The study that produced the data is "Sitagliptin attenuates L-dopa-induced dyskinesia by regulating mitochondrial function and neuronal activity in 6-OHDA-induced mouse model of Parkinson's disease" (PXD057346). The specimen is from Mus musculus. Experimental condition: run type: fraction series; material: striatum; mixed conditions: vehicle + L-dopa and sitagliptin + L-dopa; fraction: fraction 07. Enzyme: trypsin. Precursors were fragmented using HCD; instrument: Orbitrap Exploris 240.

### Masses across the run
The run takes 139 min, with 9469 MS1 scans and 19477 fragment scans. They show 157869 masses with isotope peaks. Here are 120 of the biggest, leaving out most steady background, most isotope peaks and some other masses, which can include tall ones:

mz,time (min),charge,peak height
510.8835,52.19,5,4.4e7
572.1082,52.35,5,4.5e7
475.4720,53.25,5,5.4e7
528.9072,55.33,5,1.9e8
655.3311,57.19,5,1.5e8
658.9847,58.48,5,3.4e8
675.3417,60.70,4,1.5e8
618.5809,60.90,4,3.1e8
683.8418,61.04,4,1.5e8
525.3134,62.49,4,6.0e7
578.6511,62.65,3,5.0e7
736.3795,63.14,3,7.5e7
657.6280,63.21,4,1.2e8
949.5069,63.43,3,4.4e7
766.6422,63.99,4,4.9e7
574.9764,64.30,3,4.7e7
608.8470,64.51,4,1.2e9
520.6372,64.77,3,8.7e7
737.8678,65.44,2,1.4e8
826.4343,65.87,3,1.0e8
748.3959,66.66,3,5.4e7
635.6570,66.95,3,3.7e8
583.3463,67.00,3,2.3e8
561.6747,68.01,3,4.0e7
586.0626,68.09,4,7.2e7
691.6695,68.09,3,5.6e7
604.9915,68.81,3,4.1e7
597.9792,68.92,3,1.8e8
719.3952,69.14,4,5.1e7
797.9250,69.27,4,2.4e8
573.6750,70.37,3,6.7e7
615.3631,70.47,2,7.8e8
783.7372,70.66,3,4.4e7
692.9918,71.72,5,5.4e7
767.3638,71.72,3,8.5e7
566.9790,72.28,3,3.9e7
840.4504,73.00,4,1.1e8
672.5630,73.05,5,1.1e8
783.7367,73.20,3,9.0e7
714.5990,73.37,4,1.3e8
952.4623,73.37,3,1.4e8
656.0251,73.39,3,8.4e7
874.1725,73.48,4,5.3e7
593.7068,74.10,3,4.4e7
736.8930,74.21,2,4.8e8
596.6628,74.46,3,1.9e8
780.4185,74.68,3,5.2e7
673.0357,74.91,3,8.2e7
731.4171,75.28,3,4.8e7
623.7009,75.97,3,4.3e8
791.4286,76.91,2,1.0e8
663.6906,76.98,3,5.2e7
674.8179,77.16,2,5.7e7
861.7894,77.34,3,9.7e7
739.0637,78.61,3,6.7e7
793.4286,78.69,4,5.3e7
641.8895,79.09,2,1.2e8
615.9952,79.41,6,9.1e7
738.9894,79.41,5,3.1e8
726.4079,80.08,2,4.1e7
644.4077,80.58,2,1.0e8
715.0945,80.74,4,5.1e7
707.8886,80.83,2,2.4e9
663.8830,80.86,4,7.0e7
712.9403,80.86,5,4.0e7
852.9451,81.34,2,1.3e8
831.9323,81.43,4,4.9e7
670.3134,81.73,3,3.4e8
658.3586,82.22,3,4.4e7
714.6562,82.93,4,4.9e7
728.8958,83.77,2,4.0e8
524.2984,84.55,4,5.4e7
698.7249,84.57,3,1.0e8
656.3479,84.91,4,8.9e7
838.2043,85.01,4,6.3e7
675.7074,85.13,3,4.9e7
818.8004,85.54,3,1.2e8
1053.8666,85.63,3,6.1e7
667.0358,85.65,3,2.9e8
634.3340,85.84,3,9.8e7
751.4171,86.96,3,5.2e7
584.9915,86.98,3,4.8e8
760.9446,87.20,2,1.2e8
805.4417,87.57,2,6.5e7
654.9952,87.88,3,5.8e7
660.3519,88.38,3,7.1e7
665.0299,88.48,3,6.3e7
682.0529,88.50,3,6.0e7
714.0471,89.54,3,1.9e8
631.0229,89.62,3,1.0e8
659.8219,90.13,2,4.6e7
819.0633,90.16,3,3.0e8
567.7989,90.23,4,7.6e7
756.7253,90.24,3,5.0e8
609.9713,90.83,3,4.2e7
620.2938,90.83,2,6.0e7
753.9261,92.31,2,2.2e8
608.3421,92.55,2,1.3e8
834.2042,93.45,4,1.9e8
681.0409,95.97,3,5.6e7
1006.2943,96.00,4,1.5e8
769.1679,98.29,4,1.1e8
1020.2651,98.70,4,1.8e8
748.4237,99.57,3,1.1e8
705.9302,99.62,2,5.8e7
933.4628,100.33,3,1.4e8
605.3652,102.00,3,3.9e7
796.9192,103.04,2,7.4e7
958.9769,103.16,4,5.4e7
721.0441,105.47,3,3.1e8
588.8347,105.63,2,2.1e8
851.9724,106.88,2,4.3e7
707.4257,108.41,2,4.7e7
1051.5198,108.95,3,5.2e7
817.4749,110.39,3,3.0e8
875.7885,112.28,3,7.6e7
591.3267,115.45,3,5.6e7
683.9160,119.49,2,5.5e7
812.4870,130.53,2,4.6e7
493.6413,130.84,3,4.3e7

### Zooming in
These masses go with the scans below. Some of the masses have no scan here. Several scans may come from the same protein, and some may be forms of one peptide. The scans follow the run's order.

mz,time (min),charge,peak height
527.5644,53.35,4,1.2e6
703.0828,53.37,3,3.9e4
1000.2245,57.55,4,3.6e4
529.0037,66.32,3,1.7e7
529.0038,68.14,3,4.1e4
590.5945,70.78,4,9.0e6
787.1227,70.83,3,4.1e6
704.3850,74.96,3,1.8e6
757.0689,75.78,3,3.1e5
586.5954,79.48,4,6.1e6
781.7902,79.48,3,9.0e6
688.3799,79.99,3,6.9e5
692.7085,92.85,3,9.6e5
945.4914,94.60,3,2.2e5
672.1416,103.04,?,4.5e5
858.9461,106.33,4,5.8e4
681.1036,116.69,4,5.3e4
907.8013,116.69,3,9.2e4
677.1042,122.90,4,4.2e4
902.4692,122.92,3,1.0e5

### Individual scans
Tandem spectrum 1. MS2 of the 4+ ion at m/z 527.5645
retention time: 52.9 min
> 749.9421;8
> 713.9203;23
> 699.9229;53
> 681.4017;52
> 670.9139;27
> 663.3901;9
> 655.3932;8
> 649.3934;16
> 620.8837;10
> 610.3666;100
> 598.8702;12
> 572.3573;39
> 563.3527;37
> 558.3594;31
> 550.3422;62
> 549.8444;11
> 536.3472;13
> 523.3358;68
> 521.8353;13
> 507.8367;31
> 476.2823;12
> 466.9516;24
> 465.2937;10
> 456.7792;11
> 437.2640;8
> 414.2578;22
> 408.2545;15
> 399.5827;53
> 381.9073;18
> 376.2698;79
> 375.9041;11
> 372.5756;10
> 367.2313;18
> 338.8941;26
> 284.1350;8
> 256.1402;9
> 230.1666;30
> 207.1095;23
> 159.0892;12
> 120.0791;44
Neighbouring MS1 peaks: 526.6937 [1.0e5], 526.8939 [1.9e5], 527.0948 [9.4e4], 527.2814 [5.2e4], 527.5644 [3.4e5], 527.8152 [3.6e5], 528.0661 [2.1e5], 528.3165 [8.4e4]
Shortlist:
1. (+229.16)-K(+229.16)REGITPWASFK(+229.16) | 99%
Protein: A-kinase anchor protein 12 (Akap12, Q9WTQ5)
Interpreted peaks: y3 at 610.3666, y1 at 376.2698, y2 at 523.3358, y4 at 681.4017, immonium F at 120.0791, b6++ at 572.3573, b6-H2O++ at 563.3527, cleaved tag at 230.1666, b8++ at 713.9203, b7+++ at 414.2578, b6+++ at 381.9073, b5++ at 521.8353, b8+++ at 476.2823, immonium W at 159.0892, b4-NH3++ at 456.7792, b7++ at 620.8837, b4++ at 465.2937, int. PW-CO at 256.1402, y4-H2O at 663.3901, int. PW at 284.1350

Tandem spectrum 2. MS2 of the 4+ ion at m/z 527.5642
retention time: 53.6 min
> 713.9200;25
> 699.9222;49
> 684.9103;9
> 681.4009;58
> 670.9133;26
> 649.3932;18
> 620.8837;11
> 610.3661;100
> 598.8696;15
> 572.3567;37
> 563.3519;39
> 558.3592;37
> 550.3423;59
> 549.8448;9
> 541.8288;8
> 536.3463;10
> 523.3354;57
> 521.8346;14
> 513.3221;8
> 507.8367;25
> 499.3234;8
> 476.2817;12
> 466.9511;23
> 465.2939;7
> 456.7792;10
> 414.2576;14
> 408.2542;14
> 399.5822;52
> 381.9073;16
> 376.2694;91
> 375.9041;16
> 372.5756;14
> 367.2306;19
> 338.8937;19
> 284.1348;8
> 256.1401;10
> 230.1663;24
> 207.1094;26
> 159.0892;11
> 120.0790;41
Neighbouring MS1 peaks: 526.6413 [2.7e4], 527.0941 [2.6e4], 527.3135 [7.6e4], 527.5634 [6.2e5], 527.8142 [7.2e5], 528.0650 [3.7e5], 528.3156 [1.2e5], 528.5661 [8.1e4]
Same precursor as scan 1. Shared peaks include scan 1's b7++, b7+++, b8++, b8+++, y1, y2, y3 and y4.
Shortlist:
1. (+229.16)-K(+229.16)REGITPWASFK(+229.16) | 99%
Protein: A-kinase anchor protein 12 (Akap12, Q9WTQ5)
Interpreted peaks: y3 at 610.3661, y1 at 376.2694, y4 at 681.4009, y2 at 523.3354, immonium F at 120.0790, b6-H2O++ at 563.3519, b6++ at 572.3567, b8++ at 713.9200, cleaved tag at 230.1663, b6+++ at 381.9073, b7+++ at 414.2576, b5++ at 521.8346, b8+++ at 476.2817, immonium W at 159.0892, b7++ at 620.8837, int. PW-CO at 256.1401, b4-NH3++ at 456.7792, int. PW at 284.1348, b5-NH3++ at 513.3221, b4++ at 465.2939

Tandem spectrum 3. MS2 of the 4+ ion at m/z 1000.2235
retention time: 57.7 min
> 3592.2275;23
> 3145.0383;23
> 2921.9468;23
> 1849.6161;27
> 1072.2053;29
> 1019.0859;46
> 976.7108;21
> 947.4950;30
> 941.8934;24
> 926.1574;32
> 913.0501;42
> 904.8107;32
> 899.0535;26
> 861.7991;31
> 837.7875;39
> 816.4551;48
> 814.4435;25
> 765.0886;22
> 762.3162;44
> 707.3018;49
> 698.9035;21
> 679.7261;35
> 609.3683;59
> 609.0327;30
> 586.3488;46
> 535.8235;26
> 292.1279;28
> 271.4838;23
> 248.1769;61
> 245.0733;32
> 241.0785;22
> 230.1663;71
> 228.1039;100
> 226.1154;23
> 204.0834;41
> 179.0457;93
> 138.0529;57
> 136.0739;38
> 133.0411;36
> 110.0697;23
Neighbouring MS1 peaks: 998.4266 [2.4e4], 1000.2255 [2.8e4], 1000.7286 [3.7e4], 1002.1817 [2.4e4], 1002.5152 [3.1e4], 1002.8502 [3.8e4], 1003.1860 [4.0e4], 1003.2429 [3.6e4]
Shortlist:
1. (+229.16)-K(+100.02)K(+229.16)SPATPQAK(+229.16)PDGAAGM(+15.99)AAEEEEDEYSGGLC(+57.02) | 35%
Protein: Gamma-soluble NSF attachment protein (Napg, Q9CWZ7), if the peptide is right
Interpreted peaks: y1 at 179.0457, cleaved tag at 230.1663, b10+++ 13C at 609.3683, b6++ at 586.3488, b12++ at 1019.0859, b10++ at 913.0501, b18+++ at 837.7875, immonium Y at 136.0739, immonium C(cam) at 133.0411, b12+++ at 679.7261, b21+++ at 947.4950, b10+++ at 609.0327, y2 at 292.1279, b5++ at 535.8235, b8++ at 698.9035

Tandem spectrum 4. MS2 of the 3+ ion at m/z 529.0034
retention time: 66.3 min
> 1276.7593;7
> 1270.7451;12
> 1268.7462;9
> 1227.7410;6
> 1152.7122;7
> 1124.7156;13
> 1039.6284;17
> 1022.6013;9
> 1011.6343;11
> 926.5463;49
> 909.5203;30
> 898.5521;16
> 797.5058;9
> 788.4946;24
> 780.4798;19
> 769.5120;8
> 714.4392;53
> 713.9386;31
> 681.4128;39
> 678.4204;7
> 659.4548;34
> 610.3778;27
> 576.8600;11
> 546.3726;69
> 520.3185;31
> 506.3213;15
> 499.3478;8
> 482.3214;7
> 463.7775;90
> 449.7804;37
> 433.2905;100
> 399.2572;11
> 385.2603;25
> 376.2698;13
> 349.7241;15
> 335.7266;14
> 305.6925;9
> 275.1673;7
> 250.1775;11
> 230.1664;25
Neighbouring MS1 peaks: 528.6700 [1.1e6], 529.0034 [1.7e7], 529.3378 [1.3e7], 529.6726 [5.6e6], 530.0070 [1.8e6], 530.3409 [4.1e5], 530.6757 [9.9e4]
Shortlist:
1. (+229.16)-LRQAVELLGK(+229.16) | 99%
Protein: Gamma-soluble NSF attachment protein (Napg, Q9CWZ7)
Interpreted peaks: y2 at 433.2905, b6++ at 463.7775, y3 at 546.3726, b6 at 926.5463, b4-NH3 at 681.4128, y4 at 659.4548, b7++ at 520.3185, b6-NH3 at 909.5203, b3-NH3 at 610.3778, cleaved tag at 230.1664, y5 at 788.4946, b5-NH3 at 780.4798, b7 at 1039.6284, a6 at 898.5521, b4++ at 349.7241, a8 at 1124.7156, y1 at 376.2698, b2++ at 250.1775, b5++ at 399.2572, b8++ at 576.8600, a7 at 1011.6343, b3-NH3++ at 305.6925, b5 at 797.5058, b7-NH3 at 1022.6013, b2 at 499.3478, a5 at 769.5120, b2-NH3 at 482.3214, b8 at 1152.7122

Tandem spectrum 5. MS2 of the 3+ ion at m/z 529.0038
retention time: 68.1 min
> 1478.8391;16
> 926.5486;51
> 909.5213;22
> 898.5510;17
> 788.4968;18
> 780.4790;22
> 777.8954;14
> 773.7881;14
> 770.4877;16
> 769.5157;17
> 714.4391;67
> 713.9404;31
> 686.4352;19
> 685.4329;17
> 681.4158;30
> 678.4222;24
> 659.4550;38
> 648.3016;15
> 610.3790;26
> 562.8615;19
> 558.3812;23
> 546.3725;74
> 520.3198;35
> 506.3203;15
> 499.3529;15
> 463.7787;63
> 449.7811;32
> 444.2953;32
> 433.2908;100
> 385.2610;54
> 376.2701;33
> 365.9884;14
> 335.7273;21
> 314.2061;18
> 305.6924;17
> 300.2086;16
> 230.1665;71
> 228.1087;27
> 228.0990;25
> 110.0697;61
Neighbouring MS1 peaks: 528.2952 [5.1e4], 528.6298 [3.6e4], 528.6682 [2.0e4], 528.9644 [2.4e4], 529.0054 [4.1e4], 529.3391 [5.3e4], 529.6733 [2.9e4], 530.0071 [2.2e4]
The same precursor as scan 4, but 2 min later. Recurring here: that scan's b6, b6++, b7++, y1, y2, y3, y4 and y5.
Shortlist:
1. (+229.16)-LRQAVELLGK(+229.16) | 99%
Protein: Gamma-soluble NSF attachment protein (Napg, Q9CWZ7)
Interpreted peaks: y2 at 433.2908, y3 at 546.3725, cleaved tag at 230.1665, b6++ at 463.7787, b6 at 926.5486, y4 at 659.4550, b7++ at 520.3198, y1 at 376.2701, b4-NH3 at 681.4158, b3-NH3 at 610.3790, b6-NH3 at 909.5213, b5-NH3 at 780.4790, b3++ at 314.2061, y5 at 788.4968, a6 at 898.5510, b3-NH3++ at 305.6924, y5-H2O at 770.4877, b2 at 499.3529

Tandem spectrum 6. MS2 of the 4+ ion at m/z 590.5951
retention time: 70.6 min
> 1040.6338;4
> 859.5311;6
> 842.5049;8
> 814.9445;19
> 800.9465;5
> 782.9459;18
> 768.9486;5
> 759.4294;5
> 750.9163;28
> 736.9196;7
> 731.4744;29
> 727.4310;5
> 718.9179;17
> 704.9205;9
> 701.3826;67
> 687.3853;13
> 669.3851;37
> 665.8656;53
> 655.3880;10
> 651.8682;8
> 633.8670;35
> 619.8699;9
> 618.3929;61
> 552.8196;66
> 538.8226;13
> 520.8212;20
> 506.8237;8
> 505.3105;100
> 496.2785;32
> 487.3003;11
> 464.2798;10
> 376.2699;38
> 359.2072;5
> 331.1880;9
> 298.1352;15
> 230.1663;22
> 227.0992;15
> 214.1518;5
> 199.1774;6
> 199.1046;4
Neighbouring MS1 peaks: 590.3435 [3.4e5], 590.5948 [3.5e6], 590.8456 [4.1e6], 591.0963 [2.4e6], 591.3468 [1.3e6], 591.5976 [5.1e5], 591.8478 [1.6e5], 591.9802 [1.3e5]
Shortlist:
1. (+229.16)-EM(+15.99)QK(+229.16)LPEAVQLIEK(+229.16) | 99%
Protein: Gamma-soluble NSF attachment protein (Napg, Q9CWZ7)
Interpreted peaks: y2 at 505.3105, b8++ at 701.3826, b5++ at 552.8196, y3 at 618.3929, b7++ at 665.8656, y1 at 376.2699, b4++ at 496.2785, y4 at 731.4744, b9++ at 750.9163, cleaved tag at 230.1663, b10++ at 814.9445, int. PE at 227.0992, int. PEA at 298.1352, y2-H2O at 487.3003, y5-NH3 at 842.5049, y5 at 859.5311, b1 at 359.2072, int. PE-CO at 199.1046, b5-CH4SO at 1040.6338

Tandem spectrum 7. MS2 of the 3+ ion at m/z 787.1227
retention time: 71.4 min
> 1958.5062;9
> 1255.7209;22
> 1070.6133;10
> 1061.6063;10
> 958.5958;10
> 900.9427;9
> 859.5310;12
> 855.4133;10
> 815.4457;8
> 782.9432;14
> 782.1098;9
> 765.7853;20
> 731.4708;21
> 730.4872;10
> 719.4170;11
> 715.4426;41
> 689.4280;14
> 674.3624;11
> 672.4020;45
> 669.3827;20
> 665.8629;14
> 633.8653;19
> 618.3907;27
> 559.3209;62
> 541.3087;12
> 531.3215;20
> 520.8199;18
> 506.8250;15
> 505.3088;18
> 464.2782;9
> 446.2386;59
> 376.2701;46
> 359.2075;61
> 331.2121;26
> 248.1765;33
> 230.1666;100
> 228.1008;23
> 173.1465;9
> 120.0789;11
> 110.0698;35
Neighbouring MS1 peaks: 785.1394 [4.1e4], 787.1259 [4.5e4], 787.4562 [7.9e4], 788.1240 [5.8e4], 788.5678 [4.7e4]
The same neutral mass as scan 6, at another charge. The peaks in common include that scan's b1, b7++, y1, y2, y3, y4 and y5.
Shortlist:
1. (+229.16)-EM(+15.99)QK(+229.16)LPEAVQLIEK(+229.16) | 99%
Protein: Gamma-soluble NSF attachment protein (Napg, Q9CWZ7)
Interpreted peaks: cleaved tag at 230.1666, b1 at 359.2075, y1 at 376.2701, y3 at 618.3907, a1 at 331.2121, y9 at 1255.7209, y4 at 731.4708, precursor-CH4SO+++ at 765.7853, y2 at 505.3088, b7++ at 665.8629, y5 at 859.5310, y6 at 958.5958

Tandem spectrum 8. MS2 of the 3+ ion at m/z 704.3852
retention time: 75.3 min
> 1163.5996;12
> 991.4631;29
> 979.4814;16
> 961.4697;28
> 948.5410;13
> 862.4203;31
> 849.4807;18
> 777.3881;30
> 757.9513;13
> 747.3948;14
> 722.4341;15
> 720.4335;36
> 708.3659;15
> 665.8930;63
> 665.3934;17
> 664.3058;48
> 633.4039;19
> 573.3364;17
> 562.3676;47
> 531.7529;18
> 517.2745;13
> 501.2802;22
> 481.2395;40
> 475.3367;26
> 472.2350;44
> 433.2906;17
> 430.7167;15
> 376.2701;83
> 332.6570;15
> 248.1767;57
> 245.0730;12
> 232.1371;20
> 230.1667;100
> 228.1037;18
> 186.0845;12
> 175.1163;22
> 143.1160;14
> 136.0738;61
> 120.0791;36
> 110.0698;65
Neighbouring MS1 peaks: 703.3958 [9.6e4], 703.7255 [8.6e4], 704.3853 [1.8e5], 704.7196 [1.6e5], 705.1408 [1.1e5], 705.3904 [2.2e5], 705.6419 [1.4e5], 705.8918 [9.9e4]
Shortlist:
1. (+229.16)-ASEM(+15.99)ITTLAVESASVK(+229.16) | 99%
Protein: A-kinase anchor protein 12 (Akap12, Q9WTQ5)
Interpreted peaks: cleaved tag at 230.1667, y1 at 376.2701, b4 at 664.3058, y3 at 562.3676, y5 at 720.4335, b5 at 777.3881, b7-H2O at 961.4697, y2 at 475.3367, y4 at 633.4039, y6 at 849.4807, b7 at 979.4814, b3 at 517.2745, y7 at 948.5410, b9 at 1163.5996

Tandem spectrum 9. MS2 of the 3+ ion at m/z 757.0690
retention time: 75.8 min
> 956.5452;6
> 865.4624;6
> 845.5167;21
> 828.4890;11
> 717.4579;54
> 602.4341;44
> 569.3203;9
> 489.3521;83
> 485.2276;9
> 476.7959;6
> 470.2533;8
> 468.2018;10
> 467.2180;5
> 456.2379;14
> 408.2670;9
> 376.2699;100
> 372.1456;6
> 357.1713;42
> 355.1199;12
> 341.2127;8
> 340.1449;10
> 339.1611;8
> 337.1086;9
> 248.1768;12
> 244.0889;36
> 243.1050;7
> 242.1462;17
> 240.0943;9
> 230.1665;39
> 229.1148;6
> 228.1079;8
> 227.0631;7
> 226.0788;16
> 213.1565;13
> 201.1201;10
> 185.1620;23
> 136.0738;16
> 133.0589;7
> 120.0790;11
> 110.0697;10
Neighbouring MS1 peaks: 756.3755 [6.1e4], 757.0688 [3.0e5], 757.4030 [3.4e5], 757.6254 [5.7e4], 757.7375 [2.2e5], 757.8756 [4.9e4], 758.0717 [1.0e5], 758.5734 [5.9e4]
Shortlist:
1. VLQDLQLDQENQQDLLK(+229.16) | 99%
Protein: Leucine zipper transcription factor-like protein 1 (Lztfl1, Q9JHQ5)
Interpreted peaks: y1 at 376.2699, y2 at 489.3521, y4 at 717.4579, y3 at 602.4341, int. LQD at 357.1713, cleaved tag at 230.1665, int. QD at 244.0889, a2 at 185.1620, y5 at 845.5167, int. LQ at 242.1462, b4 at 456.2379, b2 at 213.1565, y5-NH3 at 828.4890, int. DL-CO at 201.1201, b5 at 569.3203, int. QDLQ at 485.2276, int. LQDL at 470.2533, b3 at 341.2127, int. NQ at 243.1050, int. DL at 229.1148, y6-NH3 at 956.5452, int. QEN at 372.1456

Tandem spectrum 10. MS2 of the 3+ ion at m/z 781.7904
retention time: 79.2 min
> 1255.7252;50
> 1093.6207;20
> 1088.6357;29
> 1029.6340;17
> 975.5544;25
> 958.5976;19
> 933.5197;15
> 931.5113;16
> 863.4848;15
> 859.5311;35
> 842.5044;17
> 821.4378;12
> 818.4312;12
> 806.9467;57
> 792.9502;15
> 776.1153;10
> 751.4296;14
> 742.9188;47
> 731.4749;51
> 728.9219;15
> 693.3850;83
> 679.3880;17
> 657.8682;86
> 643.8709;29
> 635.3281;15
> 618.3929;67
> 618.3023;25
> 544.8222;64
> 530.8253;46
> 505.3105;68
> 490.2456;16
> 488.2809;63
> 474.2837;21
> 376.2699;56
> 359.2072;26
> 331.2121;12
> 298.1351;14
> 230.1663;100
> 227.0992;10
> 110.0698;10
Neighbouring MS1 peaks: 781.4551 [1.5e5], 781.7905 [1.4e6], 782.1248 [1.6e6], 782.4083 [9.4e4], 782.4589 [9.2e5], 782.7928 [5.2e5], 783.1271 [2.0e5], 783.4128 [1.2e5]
Compared with scan 7, the neutral mass is about 16.00 Da lighter. Shared peaks include scan 7's b1, y1, y2, y3, y4, y5, y6 and y9. Moved by the same mass, divided by the ion's charge: scan 7's b7++ to 657.8682.
Shortlist:
1. (+229.16)-EMQK(+229.16)LPEAVQLIEK(+229.16) | 99%
Protein: Gamma-soluble NSF attachment protein (Napg, Q9CWZ7)
Interpreted peaks: cleaved tag at 230.1663, b7++ at 657.8682, b8++ at 693.3850, y2 at 505.3105, y3 at 618.3929, b5++ at 544.8222, b4++ at 488.2809, b10++ at 806.9467, y1 at 376.2699, y4 at 731.4749, y9 at 1255.7252, b9++ at 742.9188, y5 at 859.5311, b5 at 1088.6357, b1 at 359.2072, b4 at 975.5544, b3 at 618.3023, y6 at 958.5976, y7 at 1029.6340, y5-NH3 at 842.5044, b2 at 490.2456, b11++ at 863.4848, int. PEA at 298.1351, a1 at 331.2121, int. PE at 227.0992, precursor-NH3+++ at 776.1153

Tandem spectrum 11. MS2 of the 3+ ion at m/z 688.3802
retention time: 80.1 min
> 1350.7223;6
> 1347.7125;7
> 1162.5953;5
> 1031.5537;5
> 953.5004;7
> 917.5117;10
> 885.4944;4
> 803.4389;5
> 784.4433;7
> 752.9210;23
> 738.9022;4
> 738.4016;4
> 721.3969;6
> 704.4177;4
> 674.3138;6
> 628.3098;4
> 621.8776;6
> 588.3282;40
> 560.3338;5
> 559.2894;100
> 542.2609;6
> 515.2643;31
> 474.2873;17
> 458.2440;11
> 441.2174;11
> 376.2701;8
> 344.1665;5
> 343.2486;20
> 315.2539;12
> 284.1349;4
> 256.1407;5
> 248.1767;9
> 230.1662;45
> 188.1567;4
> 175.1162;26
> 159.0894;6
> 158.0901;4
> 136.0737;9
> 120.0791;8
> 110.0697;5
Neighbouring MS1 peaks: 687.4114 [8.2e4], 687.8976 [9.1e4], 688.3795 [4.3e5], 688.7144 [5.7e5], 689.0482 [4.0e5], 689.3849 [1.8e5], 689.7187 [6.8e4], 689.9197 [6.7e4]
Shortlist:
1. (+229.16)-LMNPVTK(+229.16)FN(+0.98)TPWR | 99%
Protein: Vesicular glutamate transporter 1 (Slc17a7, Q3TXX4)
Interpreted peaks: y4 at 559.2894, cleaved tag at 230.1662, b3 at 588.3282, y1 at 175.1162, b9++ at 752.9210, b1 at 343.2486, b2 at 474.2873, a1 at 315.2539, y3-NH3 at 441.2174, y3 at 458.2440, int. PVTK(+229.16)FN(+0.98) at 917.5117, immonium F at 120.0791, b5 at 784.4433, int. TK(+229.16)FN(+0.98) at 721.3969, b7++ at 621.8776, y5 at 674.3138, y4-NH3 at 542.2609, immonium W at 159.0894, a3 at 560.3338, y2-NH3 at 344.1665, int. PW-CO at 256.1407, b10++ at 803.4389, int. PW at 284.1349, b6 at 885.4944, y10++ 13C at 738.9022, y1-NH3 at 158.0901, y10++ at 738.4016

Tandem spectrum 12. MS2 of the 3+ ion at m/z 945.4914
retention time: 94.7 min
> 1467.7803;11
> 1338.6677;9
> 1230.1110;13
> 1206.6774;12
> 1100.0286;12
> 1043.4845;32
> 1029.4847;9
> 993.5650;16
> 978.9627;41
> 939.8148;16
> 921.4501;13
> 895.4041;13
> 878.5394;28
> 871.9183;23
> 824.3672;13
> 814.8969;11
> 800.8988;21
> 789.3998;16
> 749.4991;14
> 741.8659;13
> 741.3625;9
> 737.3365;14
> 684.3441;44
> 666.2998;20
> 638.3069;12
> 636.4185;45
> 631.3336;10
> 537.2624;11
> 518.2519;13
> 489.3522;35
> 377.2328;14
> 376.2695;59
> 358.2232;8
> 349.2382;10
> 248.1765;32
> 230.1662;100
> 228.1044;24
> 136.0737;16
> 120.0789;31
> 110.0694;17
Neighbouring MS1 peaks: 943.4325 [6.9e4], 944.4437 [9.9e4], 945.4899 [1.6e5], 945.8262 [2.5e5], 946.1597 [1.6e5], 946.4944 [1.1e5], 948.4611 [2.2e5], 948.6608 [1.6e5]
Shortlist:
1. (+229.16)-FC(+57.02)EASAK(+229.16)DNFNVDEIFLK(+229.16) | 99%
Protein: Ras-related protein Rab-12 (Rab12, P35283)
Interpreted peaks: cleaved tag at 230.1662, y1 at 376.2695, y3 at 636.4185, b8++ at 684.3441, b13++ at 978.9627, y2 at 489.3522, b14++ at 1043.4845, immonium F at 120.0789, y5 at 878.5394, b11++ at 871.9183, b3 at 666.2998, precursor-NH3+++ at 939.8148, y6 at 993.5650, y4 at 749.4991, b4 at 737.3365, b1 at 377.2328, b5 at 824.3672, b6 at 895.4041, b12++ at 921.4501, b9++ 13C at 741.8659, b15++ at 1100.0286, a3 at 638.3069, y8 at 1206.6774, b10++ at 814.8969, y10 at 1467.7803, b2 at 537.2624, a1 at 349.2382, b9++ at 741.3625

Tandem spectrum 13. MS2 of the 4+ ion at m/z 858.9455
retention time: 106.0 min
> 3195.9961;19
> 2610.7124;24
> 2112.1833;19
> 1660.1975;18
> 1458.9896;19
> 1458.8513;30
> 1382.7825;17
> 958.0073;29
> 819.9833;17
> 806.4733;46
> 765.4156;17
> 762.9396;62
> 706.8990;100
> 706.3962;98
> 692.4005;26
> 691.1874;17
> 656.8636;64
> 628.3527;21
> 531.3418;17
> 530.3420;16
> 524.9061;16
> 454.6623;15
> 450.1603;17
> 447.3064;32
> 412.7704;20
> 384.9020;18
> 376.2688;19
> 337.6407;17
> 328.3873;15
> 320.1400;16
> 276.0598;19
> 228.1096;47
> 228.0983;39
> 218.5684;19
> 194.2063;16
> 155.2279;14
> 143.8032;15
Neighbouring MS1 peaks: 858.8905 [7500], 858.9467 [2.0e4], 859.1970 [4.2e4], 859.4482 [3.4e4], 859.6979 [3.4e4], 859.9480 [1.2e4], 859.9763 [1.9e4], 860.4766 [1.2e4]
Shortlist:
1. (+229.16)-LGRPSLSSEVGVIIC(+57.02)DISNPASLDEM(+15.99)AK(+229.16) | 60%
Protein: Saccharopine dehydrogenase-like oxidoreductase (Sccpdh, Q8R127), if the peptide is right
Interpreted peaks: b12++ 13C at 706.8990, b12++ at 706.3962, b11++ at 656.8636, b13++ at 762.9396, y2 at 447.3064, b10++ at 628.3527, y1 at 376.2688, y3-CH4SO at 530.3420

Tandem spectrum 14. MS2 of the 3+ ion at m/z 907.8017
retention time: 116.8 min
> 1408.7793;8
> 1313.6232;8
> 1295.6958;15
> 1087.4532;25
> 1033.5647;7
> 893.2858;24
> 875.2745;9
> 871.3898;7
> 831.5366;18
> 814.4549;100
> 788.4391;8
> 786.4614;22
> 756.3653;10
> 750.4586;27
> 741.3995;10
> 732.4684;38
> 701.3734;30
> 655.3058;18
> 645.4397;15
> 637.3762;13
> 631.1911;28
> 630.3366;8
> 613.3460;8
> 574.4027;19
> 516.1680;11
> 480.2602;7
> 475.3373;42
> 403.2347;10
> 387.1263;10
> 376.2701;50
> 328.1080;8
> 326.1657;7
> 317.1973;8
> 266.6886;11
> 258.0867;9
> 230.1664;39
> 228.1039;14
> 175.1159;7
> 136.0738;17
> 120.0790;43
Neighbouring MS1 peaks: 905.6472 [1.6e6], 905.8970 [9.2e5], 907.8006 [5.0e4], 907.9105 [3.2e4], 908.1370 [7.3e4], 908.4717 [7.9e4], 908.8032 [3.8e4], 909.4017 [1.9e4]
Shortlist:
1. (+229.16)-GPVM(+15.99)ALPC(+57.02)EEDFDALVSAVVK(+229.16) | 90%
Protein: DNA-binding protein SMUBP-2 (Ighmbp2, P40694)
Interpreted peaks: b6 at 814.4549, y1 at 376.2701, immonium F at 120.0790, y2 at 475.3373, cleaved tag at 230.1664, y5 at 732.4684, b5 at 701.3734, int. PC(+57.02)EED at 631.1911, b6-CH4SO at 750.4586, a6 at 786.4614, y3 at 574.4027, y6 at 831.5366, y4 at 645.4397, b5-CH4SO at 637.3762, int. PC(+57.02)EE at 516.1680, int. PC(+57.02)E at 387.1263, int. PC(+57.02) at 258.0867, b4 at 630.3366

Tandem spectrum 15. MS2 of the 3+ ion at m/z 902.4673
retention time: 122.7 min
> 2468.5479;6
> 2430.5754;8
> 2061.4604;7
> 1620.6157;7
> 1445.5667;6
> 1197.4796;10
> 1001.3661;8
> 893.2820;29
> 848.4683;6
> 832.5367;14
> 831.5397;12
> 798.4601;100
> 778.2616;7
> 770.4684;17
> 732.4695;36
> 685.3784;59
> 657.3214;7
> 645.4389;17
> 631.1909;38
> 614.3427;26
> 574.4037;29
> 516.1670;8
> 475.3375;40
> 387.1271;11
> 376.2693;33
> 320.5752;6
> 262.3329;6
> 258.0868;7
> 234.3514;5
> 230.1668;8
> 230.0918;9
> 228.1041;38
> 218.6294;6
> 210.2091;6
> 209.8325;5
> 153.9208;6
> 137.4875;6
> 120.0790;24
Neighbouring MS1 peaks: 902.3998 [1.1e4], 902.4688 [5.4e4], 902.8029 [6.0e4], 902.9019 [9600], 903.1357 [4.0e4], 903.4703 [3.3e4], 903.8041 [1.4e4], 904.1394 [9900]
Compared with scan 14, this peptide measures about 16.00 Da lighter. The peaks in common include scan 14's y1, y2, y3, y4, y5 and y6. Shifted by that mass: scan 14's b4 to 614.3427, b5 to 685.3784, b6 to 798.4601.
Shortlist:
1. (+229.16)-GPVMALPC(+57.02)EEDFDALVSAVVK(+229.16) | 90%
Protein: DNA-binding protein SMUBP-2 (Ighmbp2, P40694)
Interpreted peaks: b6 at 798.4601, b5 at 685.3784, y2 at 475.3375, int. PC(+57.02)EED at 631.1909, y5 at 732.4695, y1 at 376.2693, y3 at 574.4037, b4 at 614.3427, immonium F at 120.0790, y4 at 645.4389, a6 at 770.4684, y6 at 831.5397, int. PC(+57.02)E at 387.1271, int. PC(+57.02)-CO at 230.0918, int. PC(+57.02)EE at 516.1670, cleaved tag at 230.1668, int. PC(+57.02) at 258.0868, int. PC(+57.02)EEDF at 778.2616

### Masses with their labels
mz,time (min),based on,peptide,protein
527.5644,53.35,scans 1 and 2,(+229.16)-K(+229.16)REGITPWASFK(+229.16),Akap12
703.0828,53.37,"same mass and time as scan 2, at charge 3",(+229.16)-K(+229.16)REGITPWASFK(+229.16),Akap12
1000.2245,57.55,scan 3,(+229.16)-K(+100.02)K(+229.16)SPATPQAK(+229.16)PDGAAGM(+15.99)AAEEEEDEYSGGLC(+57.02) (only a guess),"Napg, if the peptide is right"
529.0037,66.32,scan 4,(+229.16)-LRQAVELLGK(+229.16),Napg
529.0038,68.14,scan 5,(+229.16)-LRQAVELLGK(+229.16),Napg
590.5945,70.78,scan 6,(+229.16)-EM(+15.99)QK(+229.16)LPEAVQLIEK(+229.16),Napg
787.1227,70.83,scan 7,(+229.16)-EM(+15.99)QK(+229.16)LPEAVQLIEK(+229.16),Napg
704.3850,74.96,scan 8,(+229.16)-ASEM(+15.99)ITTLAVESASVK(+229.16),Akap12
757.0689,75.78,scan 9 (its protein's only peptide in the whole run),VLQDLQLDQENQQDLLK(+229.16),Lztfl1 (rests on one peptide)
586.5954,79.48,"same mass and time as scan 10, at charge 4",(+229.16)-EMQK(+229.16)LPEAVQLIEK(+229.16),Napg
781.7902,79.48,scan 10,(+229.16)-EMQK(+229.16)LPEAVQLIEK(+229.16),Napg
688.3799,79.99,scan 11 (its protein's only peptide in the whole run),(+229.16)-LMNPVTK(+229.16)FN(+0.98)TPWR,Slc17a7 (rests on one peptide)
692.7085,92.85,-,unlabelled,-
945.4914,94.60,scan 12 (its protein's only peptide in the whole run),(+229.16)-FC(+57.02)EASAK(+229.16)DNFNVDEIFLK(+229.16),Rab12 (rests on one peptide)
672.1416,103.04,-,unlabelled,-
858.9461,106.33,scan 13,(+229.16)-LGRPSLSSEVGVIIC(+57.02)DISNPASLDEM(+15.99)AK(+229.16) (uncertain),"Sccpdh, if the peptide is right"
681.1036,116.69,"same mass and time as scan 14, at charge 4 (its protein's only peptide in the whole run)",(+229.16)-GPVM(+15.99)ALPC(+57.02)EEDFDALVSAVVK(+229.16),Ighmbp2 (rests on one peptide)
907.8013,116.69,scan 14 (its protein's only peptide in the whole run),(+229.16)-GPVM(+15.99)ALPC(+57.02)EEDFDALVSAVVK(+229.16),Ighmbp2 (rests on one peptide)
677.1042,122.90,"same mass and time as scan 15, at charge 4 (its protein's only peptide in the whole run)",(+229.16)-GPVMALPC(+57.02)EEDFDALVSAVVK(+229.16),Ighmbp2 (rests on one peptide)
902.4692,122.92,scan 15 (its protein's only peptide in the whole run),(+229.16)-GPVMALPC(+57.02)EEDFDALVSAVVK(+229.16),Ighmbp2 (rests on one peptide)

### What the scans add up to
- Scans 1, 2 and 8: 2 peptides of A-kinase anchor protein 12 (Akap12, Q9WTQ5). These scans cover residues 589-600 and 1589-1604 of its 1684 residues.
- Scans 4, 5, 6, 7 and 10: 2 peptides of Gamma-soluble NSF attachment protein (Napg, Q9CWZ7). These scans cover residues 87-100 and 150-159 of its 312 residues. Scan 3 may belong here too.